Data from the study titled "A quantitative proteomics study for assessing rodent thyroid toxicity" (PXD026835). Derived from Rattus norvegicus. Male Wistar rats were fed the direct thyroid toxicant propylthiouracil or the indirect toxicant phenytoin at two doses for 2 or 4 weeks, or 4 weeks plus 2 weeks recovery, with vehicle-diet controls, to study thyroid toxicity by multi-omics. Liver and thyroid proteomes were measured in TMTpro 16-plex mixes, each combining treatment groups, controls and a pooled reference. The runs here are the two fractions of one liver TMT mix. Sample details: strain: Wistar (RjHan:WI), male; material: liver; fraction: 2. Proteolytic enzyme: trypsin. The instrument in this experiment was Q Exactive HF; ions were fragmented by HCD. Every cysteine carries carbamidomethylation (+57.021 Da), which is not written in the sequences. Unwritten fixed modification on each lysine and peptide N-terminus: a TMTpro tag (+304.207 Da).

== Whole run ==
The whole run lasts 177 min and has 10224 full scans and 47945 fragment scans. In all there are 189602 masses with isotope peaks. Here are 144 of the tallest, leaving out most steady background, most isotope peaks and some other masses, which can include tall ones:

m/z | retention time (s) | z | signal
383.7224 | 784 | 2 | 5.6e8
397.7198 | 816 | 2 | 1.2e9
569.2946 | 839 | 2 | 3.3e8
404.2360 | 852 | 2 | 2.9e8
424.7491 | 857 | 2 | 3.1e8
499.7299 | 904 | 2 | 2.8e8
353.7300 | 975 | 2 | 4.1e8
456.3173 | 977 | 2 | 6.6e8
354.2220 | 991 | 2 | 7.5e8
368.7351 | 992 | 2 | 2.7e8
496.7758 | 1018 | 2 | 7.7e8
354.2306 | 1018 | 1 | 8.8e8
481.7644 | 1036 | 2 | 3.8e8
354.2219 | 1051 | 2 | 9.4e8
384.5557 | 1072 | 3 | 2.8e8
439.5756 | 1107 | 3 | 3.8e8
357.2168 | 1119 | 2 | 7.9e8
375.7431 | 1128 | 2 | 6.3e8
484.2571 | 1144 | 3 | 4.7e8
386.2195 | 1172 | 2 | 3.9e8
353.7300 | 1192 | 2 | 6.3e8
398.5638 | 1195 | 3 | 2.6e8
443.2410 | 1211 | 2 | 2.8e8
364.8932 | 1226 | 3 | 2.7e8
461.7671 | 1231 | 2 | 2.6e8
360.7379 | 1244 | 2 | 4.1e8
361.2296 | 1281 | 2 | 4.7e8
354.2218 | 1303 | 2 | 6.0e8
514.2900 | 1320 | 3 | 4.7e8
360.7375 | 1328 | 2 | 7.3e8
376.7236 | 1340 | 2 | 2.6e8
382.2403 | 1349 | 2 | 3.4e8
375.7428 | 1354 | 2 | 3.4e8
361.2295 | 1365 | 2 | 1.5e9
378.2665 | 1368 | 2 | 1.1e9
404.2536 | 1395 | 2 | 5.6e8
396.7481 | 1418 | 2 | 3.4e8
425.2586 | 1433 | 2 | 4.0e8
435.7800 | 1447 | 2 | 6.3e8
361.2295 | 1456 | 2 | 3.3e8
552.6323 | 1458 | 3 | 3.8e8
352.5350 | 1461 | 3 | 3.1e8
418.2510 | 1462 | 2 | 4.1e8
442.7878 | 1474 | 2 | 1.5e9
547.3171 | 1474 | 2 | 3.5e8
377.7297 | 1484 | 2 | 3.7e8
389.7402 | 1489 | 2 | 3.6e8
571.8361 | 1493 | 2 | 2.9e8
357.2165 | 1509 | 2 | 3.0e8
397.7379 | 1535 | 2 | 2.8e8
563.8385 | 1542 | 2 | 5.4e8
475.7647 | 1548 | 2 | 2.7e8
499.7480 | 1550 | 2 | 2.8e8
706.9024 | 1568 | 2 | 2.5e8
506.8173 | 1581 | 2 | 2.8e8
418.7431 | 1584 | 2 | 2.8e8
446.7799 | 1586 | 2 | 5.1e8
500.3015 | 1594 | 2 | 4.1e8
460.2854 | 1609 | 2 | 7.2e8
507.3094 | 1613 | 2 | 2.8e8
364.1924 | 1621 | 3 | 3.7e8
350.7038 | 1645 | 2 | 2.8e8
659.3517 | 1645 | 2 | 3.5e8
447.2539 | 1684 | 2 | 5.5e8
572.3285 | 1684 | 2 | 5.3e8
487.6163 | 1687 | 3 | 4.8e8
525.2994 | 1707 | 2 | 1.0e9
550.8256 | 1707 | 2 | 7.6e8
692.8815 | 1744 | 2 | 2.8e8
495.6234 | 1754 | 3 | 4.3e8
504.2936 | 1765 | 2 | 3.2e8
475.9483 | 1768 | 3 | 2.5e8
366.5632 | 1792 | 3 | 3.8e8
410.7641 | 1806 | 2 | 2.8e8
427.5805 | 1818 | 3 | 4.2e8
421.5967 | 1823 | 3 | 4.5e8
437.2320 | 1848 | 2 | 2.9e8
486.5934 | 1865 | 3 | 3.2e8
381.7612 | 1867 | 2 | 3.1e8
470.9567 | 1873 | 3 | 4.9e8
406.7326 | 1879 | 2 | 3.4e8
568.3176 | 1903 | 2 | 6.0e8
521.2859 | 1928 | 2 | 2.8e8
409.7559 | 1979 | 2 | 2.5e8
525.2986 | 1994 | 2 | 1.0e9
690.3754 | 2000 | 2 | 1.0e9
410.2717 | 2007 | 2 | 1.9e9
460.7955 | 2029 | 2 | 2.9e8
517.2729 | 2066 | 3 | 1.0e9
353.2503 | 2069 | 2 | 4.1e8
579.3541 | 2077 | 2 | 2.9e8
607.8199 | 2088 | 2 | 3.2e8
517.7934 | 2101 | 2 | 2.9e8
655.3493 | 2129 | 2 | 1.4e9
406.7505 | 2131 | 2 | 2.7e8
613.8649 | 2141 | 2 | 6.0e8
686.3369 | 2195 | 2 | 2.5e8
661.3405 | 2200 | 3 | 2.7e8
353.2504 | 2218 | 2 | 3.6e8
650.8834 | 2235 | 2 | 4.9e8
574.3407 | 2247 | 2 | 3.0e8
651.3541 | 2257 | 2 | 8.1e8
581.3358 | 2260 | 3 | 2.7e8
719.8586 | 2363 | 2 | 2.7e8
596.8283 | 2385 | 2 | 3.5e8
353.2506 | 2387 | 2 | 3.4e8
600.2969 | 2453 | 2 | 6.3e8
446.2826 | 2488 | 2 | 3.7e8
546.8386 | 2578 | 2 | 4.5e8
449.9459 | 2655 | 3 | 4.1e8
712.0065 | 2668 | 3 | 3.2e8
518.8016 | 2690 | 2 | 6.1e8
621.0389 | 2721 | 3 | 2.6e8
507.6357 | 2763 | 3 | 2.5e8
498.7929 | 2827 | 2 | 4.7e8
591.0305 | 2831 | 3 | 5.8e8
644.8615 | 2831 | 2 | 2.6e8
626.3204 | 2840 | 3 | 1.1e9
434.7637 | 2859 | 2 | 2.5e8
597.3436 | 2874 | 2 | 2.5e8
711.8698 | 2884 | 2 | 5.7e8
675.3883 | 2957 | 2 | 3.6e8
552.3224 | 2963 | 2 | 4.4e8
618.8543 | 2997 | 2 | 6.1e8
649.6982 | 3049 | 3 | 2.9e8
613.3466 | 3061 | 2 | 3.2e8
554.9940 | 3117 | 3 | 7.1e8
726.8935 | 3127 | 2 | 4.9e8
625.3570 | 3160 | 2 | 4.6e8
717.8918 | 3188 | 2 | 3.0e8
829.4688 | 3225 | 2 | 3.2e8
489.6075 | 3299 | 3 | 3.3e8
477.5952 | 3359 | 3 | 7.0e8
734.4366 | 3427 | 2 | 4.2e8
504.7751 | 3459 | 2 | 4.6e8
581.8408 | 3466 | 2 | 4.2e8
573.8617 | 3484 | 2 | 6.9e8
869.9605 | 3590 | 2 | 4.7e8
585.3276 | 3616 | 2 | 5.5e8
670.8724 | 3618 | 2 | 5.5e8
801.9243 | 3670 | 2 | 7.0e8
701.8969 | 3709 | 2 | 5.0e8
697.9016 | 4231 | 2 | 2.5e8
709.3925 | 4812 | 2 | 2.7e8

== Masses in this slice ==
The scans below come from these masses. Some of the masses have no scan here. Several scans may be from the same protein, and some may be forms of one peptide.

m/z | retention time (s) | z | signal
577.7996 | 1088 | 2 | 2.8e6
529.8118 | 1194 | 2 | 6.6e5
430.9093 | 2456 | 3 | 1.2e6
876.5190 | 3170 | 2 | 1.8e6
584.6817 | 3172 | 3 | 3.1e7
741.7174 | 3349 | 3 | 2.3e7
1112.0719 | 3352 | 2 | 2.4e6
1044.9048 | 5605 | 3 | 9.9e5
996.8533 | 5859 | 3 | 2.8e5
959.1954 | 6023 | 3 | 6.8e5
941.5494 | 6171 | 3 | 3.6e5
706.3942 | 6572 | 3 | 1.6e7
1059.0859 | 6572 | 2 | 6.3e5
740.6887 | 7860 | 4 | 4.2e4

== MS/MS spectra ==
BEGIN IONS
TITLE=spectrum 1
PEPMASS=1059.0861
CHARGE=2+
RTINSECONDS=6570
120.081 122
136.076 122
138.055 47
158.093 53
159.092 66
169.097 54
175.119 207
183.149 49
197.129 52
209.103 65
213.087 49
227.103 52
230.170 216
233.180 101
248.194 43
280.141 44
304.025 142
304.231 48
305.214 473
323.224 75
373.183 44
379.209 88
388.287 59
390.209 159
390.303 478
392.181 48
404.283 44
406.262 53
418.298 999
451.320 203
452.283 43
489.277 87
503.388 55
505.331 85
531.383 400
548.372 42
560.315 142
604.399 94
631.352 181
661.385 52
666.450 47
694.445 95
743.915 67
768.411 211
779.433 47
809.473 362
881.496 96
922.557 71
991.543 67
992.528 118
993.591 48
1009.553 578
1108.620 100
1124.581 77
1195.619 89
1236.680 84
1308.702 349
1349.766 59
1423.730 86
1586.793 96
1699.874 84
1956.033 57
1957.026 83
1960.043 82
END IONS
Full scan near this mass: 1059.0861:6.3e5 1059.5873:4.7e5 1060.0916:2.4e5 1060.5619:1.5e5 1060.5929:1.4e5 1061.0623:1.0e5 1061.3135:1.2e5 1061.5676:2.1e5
Sequence: LLYDLADQLHAAVGASR
Conf.: 99%
From: Electron transfer flavoprotein subunit alpha, mitochondrial (Etfa, P13803)
Annotation: 136.076 immonium Y; 158.093 y1-NH3+; 175.119 y1+; 209.103 HA internal; 280.141 HAA internal; 305.214 cleaved tag; 373.183 y4-NH3+; 379.209 QLH internal; 390.209 y4+; 390.303 a1+; 392.181 LYD internal; 418.298 b1+; 489.277 y5+; 503.388 a2+; 531.383 b2+; 560.315 y6+; 631.352 y7+; 666.450 a3+; 694.445 b3+; 743.915 b10++; 768.411 y8+; 779.433 b11++; 809.473 b4+; 881.496 y9+; 922.557 b5+; 991.543 y10-H2O+; 992.528 y10-NH3+; 993.591 b6+; 1009.553 y10+; 1108.620 b7+; 1124.581 y11+; 1195.619 y12+; 1236.680 b8+; 1308.702 y13+; 1349.766 b9+; 1423.730 y14+; 1586.793 y15+; 1699.874 y16+

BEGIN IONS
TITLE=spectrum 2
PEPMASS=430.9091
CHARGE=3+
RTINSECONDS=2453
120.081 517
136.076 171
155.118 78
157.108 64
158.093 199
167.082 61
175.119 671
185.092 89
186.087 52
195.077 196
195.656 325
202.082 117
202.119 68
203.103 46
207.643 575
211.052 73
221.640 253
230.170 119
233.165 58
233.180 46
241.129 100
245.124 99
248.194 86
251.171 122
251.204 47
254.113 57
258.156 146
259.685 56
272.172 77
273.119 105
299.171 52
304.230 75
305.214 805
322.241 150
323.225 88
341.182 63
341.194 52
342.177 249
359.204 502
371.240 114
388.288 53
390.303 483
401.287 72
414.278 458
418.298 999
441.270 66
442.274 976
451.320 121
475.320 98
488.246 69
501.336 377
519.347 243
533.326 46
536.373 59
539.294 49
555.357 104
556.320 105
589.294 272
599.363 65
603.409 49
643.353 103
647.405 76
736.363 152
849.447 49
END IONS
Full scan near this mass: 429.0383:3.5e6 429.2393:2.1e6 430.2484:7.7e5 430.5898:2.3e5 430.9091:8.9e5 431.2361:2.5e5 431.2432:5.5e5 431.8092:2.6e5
Sequence: HLFTEPSR
Conf.: 99%
From: Transmembrane protein 135 (Tmem135, Q5U4F4)
Annotation: 120.081 immonium F; 157.108 y1-H2O+; 158.093 y1-NH3+; 175.119 y1+; 221.640 b1++; 245.124 y2-NH3+; 305.214 cleaved tag; 341.194 y3-H2O+; 342.177 y3-NH3+; 359.204 y3+; 414.278 a1+; 442.274 b1+; 488.246 y4+; 555.357 b2+; 589.294 y5+; 736.363 y6+; 849.447 y7+

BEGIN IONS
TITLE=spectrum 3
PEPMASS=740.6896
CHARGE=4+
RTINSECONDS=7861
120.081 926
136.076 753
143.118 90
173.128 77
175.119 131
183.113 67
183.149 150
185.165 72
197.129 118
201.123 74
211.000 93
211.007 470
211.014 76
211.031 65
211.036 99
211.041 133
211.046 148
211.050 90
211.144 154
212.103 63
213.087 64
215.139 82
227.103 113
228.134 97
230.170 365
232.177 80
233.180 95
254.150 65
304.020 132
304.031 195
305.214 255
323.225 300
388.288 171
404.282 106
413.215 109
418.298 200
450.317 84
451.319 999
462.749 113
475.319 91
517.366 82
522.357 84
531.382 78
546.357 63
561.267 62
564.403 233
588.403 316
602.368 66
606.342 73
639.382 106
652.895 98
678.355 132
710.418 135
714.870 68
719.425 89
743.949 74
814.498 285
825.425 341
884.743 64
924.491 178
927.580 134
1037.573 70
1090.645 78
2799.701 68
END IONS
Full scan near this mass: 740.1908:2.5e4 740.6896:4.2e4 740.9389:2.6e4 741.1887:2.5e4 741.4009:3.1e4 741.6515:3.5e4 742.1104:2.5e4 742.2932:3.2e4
Sequence: IVAPELYIAVGISGAIQHLAGMK
Conf.: 90%
From: Electron transfer flavoprotein subunit alpha, mitochondrial (Etfa, P13803)
Annotation: 136.076 immonium Y; 228.134 AVG internal; 305.214 cleaved tag; 418.298 b1+; 451.319 y1+; 517.366 b2+; 588.403 b3+; 639.382 y3+; 710.418 y4+; 814.498 b5+; 927.580 b6+; 1090.645 b7+

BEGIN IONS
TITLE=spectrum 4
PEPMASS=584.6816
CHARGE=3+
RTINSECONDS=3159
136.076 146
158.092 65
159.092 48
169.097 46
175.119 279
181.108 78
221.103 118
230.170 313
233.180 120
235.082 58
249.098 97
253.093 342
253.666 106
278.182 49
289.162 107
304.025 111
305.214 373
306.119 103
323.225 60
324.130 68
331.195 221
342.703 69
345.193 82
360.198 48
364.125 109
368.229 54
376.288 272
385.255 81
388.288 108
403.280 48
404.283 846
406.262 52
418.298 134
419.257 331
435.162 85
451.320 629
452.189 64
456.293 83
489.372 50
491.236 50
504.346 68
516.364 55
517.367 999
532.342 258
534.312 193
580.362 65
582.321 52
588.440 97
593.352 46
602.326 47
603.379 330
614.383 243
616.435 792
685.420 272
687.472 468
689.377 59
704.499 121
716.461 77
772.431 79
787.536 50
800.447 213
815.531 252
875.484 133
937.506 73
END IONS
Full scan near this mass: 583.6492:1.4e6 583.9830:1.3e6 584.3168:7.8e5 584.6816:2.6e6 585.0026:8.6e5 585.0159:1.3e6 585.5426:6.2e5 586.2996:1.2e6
Sequence: VLVAQHDAYK
Conf.: 99%
From: Electron transfer flavoprotein subunit alpha, mitochondrial (Etfa, P13803)
Annotation: 136.076 immonium Y; 253.093 HD internal; 305.214 cleaved tag; 324.130 HDA internal; 376.288 a1+; 404.283 b1+; 451.320 y1+; 452.189 AQHD internal; 489.372 a2+; 517.367 b2+; 534.312 b7++; 588.440 a3+; 614.383 y2+; 616.435 b3+; 685.420 y3+; 687.472 b4+; 787.536 a5+; 800.447 y4+; 815.531 b5+; 937.506 y5+

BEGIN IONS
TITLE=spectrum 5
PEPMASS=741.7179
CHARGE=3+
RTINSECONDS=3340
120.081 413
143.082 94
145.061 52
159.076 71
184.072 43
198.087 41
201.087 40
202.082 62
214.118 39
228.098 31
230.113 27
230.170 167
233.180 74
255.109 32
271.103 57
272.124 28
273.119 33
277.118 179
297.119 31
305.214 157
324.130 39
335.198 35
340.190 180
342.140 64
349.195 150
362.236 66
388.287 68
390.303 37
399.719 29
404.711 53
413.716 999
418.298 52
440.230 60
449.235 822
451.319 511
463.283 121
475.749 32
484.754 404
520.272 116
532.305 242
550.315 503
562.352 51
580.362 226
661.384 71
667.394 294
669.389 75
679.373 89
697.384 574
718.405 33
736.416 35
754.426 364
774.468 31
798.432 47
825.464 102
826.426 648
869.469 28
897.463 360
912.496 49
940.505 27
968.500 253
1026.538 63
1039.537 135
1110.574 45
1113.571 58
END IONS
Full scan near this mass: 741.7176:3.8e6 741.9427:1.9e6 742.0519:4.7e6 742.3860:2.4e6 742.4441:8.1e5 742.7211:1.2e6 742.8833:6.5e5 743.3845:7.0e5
Sequence: GTSFEAAAASGGSASSEK
Conf.: 99%
From: Electron transfer flavoprotein subunit alpha, mitochondrial (Etfa, P13803)
Annotation: 120.081 immonium F; 143.082 AA internal; 145.061 SG internal; 159.076 AS internal; 184.072 SGG-H2O internal; 201.087 EA internal; 202.082 SGG internal; 214.118 AAA internal; 230.113 AAS internal; 272.124 EAA internal; 273.119 ASGG internal; 277.118 FE internal; 305.214 cleaved tag; 362.236 b1+; 451.319 y1+; 463.283 b2+; 532.305 b3-H2O+; 550.315 b3+; 562.352 y2-H2O+; 580.362 y2+; 667.394 y3+; 669.389 a4+; 679.373 b4-H2O+; 697.384 b4+; 736.416 y4-H2O+; 754.426 y4+; 798.432 a5+; 825.464 y5+; 826.426 b5+; 869.469 a6+; 897.463 b6+; 912.496 y6+; 940.505 a7+; 968.500 b7+; 1026.538 y8+; 1039.537 b8+; 1110.574 b9+; 1113.571 y9+

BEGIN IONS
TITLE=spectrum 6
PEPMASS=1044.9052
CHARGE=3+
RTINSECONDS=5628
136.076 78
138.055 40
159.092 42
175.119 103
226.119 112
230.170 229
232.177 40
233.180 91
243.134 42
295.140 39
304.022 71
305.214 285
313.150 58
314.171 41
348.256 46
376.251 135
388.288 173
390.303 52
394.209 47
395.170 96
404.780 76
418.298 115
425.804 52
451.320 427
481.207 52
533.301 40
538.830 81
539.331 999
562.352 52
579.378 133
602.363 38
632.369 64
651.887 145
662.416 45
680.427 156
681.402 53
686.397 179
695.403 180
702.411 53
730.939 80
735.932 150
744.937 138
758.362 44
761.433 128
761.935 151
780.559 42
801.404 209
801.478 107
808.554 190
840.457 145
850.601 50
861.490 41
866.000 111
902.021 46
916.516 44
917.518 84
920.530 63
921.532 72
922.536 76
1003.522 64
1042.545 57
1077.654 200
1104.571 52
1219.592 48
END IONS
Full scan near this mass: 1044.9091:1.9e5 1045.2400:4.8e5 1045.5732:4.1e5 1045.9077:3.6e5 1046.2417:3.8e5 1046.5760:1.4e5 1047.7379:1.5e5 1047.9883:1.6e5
Sequence: LKPECLGDISVGNVLQPGAGAAMAR
Conf.: 90%
From: 3-ketoacyl-CoA thiolase B, peroxisomal (Acaa1b, P07871)
Annotation: 175.119 y1+; 305.214 cleaved tag; 390.303 a1+; 418.298 b1+; 425.804 b2++; 695.403 b7-NH3++; 761.433 b8++; 761.935 b8++ M+1; 801.404 y9+; 850.601 b2+; 861.490 b10++; 902.021 b11-H2O++; 1042.545 y11+

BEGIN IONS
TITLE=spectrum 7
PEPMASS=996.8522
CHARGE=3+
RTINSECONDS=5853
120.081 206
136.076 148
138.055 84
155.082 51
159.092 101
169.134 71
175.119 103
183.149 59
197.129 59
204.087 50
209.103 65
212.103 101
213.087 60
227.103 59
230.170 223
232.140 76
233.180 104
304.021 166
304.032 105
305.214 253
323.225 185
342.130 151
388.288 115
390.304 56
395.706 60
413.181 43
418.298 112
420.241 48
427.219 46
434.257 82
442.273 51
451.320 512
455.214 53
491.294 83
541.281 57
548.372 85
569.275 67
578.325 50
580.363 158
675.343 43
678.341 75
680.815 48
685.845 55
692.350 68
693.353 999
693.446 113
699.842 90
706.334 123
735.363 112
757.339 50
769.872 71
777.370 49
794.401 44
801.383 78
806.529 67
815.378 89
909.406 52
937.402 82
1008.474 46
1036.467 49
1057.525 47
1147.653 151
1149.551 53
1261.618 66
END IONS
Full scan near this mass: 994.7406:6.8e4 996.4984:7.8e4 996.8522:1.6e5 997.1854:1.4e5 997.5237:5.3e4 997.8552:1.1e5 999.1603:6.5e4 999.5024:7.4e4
Sequence: WSDPPTCLHACVIPEDILEK
Conf.: 99%
From: Complement factor H-related 1 (Cfhr1, F7ESI5)
Annotation: 159.092 immonium W; 305.214 cleaved tag; 342.130 PED internal; 451.320 y1+; 455.214 IPED internal; 491.294 b1+; 569.275 PPTCL internal; 578.325 b2+; 580.363 y2+; 675.343 b3-H2O+; 693.353 b3+; 693.446 y3+; 699.842 b9++; 706.334 PPTCLH internal; 735.363 b10++; 806.529 y4+; 815.378 b11++; 1147.653 y7+; 1261.618 b8+

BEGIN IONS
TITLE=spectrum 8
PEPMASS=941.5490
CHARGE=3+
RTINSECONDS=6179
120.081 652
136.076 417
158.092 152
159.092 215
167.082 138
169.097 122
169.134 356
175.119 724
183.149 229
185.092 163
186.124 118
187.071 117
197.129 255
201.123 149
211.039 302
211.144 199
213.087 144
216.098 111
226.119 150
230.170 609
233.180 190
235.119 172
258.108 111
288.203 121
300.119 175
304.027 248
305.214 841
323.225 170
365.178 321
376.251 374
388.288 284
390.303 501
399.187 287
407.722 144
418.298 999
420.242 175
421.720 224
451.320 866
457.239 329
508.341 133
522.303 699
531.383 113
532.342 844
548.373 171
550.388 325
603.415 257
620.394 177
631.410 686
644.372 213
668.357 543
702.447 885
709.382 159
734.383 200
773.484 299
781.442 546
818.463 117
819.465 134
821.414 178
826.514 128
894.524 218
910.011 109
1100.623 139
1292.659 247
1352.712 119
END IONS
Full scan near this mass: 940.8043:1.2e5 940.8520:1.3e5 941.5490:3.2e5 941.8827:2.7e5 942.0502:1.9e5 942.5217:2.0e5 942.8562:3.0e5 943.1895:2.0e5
Sequence: LNVAPVSDIIEIKSPDTFVR selected as M+1
Conf.: 90%
From: Electron transfer flavoprotein subunit alpha, mitochondrial (Etfa, P13803)
Annotation: 120.081 immonium F; 158.092 y1-NH3+; 175.119 y1+; 300.119 SPD internal; 305.214 cleaved tag; 390.303 a1+; 399.187 PVSD internal; 418.298 b1+; 522.303 y4+; 532.342 b2+; 603.415 a3+; 631.410 b3+; 702.447 b4+; 734.383 y6+; 821.414 y7+; 910.011 y13-H2O++; 1100.623 b8+

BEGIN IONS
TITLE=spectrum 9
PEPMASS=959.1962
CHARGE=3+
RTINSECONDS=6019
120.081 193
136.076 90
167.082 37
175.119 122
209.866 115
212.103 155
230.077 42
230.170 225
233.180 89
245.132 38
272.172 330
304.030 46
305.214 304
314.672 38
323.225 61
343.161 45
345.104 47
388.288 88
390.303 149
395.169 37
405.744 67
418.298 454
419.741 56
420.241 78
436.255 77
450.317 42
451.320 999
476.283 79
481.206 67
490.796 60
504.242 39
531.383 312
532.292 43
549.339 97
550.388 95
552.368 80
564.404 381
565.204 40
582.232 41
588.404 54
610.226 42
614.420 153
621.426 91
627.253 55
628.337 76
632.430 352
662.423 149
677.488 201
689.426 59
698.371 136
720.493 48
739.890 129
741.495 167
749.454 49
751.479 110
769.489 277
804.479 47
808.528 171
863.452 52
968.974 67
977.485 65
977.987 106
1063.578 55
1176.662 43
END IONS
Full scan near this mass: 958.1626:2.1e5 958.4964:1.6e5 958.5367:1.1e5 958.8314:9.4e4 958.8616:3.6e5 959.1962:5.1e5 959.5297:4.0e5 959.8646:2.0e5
Sequence: no peptide assigned

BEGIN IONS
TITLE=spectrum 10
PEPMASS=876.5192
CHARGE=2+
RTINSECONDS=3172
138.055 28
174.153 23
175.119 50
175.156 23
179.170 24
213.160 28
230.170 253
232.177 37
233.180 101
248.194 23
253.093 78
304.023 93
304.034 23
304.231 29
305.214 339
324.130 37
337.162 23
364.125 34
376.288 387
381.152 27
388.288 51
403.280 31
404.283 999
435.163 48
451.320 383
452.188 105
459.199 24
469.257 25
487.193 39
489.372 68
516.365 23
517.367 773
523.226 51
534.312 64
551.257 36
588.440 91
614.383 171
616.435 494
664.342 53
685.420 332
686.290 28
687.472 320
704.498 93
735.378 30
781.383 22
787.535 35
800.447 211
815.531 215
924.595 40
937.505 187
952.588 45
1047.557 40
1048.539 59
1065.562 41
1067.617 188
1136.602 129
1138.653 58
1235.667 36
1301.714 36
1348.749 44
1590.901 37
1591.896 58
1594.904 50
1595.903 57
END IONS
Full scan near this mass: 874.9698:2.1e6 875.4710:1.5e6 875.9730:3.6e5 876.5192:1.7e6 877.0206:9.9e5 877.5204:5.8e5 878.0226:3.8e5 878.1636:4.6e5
Same neutral mass as scan 4, in a different charge state and at about the same time. Shared peaks include scan 4's b4+, b5+, b7++, y1+, y2+, y3+, y4+ and y5+.
Sequence: VLVAQHDAYK
Conf.: 99%
From: Electron transfer flavoprotein subunit alpha, mitochondrial (Etfa, P13803)
Annotation: 213.160 LV internal; 253.093 HD internal; 305.214 cleaved tag; 324.130 HDA internal; 337.162 AQH internal; 376.288 a1+; 381.152 QHD internal; 404.283 b1+; 451.320 y1+; 452.188 AQHD internal; 469.257 y5++; 487.193 HDAY internal; 489.372 a2+; 517.367 b2+; 534.312 b7++; 588.440 a3+; 614.383 y2+; 616.435 b3+; 685.420 y3+; 687.472 b4+; 787.535 a5+; 800.447 y4+; 815.531 b5+; 924.595 a6+; 937.505 y5+; 952.588 b6+; 1047.557 y6-H2O+; 1048.539 y6-NH3+; 1065.562 y6+; 1067.617 b7+; 1136.602 y7+; 1138.653 b8+; 1235.667 y8+; 1301.714 b9+; 1348.749 y9+

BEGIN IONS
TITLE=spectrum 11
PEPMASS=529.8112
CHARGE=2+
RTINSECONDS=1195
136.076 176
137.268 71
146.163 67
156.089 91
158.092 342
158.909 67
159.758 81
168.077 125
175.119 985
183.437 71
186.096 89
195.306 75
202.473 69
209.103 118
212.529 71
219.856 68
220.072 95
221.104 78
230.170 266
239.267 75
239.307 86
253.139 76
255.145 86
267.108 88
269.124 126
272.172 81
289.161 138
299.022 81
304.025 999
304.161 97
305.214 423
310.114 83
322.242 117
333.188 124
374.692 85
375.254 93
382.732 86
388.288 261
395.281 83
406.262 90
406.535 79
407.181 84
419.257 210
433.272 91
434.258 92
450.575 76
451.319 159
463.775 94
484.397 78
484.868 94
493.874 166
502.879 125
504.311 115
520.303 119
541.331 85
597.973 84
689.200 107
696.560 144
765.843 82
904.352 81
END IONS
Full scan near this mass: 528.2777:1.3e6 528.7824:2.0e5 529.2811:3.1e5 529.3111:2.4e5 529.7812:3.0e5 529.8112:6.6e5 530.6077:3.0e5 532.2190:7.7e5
Sequence: no peptide assigned

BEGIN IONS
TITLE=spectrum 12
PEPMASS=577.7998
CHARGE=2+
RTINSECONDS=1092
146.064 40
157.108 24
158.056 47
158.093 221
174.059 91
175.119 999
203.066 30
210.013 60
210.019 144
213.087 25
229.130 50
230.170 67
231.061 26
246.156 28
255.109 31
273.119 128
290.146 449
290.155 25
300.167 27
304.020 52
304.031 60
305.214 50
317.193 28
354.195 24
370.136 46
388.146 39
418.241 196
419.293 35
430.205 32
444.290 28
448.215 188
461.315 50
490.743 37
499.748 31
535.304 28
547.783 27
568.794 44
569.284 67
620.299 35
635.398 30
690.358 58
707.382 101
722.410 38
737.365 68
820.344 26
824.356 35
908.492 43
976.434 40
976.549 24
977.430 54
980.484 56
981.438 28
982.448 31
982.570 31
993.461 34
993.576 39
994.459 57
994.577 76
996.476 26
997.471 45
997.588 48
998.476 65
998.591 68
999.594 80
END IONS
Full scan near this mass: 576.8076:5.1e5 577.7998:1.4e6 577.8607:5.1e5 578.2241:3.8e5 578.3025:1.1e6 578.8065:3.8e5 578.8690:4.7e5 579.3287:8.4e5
Sequence: TESDTAAR
Conf.: 55%
Other candidates: RMDASDR 5%; another sequence or form 40%
Different peptides fit this precursor.
From: Rho-associated protein kinase 2 (Rock2, Q62868), if the peptide is right
Annotation (top candidate): 157.108 y1-H2O+; 158.093 y1-NH3+; 175.119 y1+; 229.130 y2-NH3+; 246.156 y2+; 300.167 y3-NH3+; 305.214 cleaved tag; 317.193 y3+; 418.241 y4+; 535.304 b2+; 568.794 parent-H2O++; 569.284 parent-NH3++; 620.299 y6+; 737.365 b4+; 980.484 b7+

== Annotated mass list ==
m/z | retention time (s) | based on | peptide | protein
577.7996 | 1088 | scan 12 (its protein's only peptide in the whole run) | TESDTAAR (uncertain) | Rock2, if the peptide is right (rests on one peptide)
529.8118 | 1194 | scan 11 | not assigned | -
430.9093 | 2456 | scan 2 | HLFTEPSR | Tmem135
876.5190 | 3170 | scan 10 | VLVAQHDAYK | Etfa
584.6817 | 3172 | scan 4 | VLVAQHDAYK | Etfa
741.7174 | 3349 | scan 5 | GTSFEAAAASGGSASSEK | Etfa
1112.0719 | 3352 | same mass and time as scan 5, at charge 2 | GTSFEAAAASGGSASSEK | Etfa
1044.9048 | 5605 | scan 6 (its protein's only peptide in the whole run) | LKPECLGDISVGNVLQPGAGAAMAR | Acaa1b (rests on one peptide)
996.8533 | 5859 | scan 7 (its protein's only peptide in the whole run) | WSDPPTCLHACVIPEDILEK | Cfhr1 (rests on one peptide)
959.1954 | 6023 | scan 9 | not assigned | -
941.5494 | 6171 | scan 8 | LNVAPVSDIIEIKSPDTFVR selected as M+1 | Etfa
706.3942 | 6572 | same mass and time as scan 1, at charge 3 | LLYDLADQLHAAVGASR | Etfa
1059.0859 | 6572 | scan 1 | LLYDLADQLHAAVGASR | Etfa
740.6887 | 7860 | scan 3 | IVAPELYIAVGISGAIQHLAGMK | Etfa

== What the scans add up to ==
- Scans 1, 3, 4, 5, 8 and 10: 5 peptides of Electron transfer flavoprotein subunit alpha, mitochondrial (Etfa, P13803). These scans cover residues 76-85, 127-146, 170-187, 233-249 and 269-291 of its 333 residues.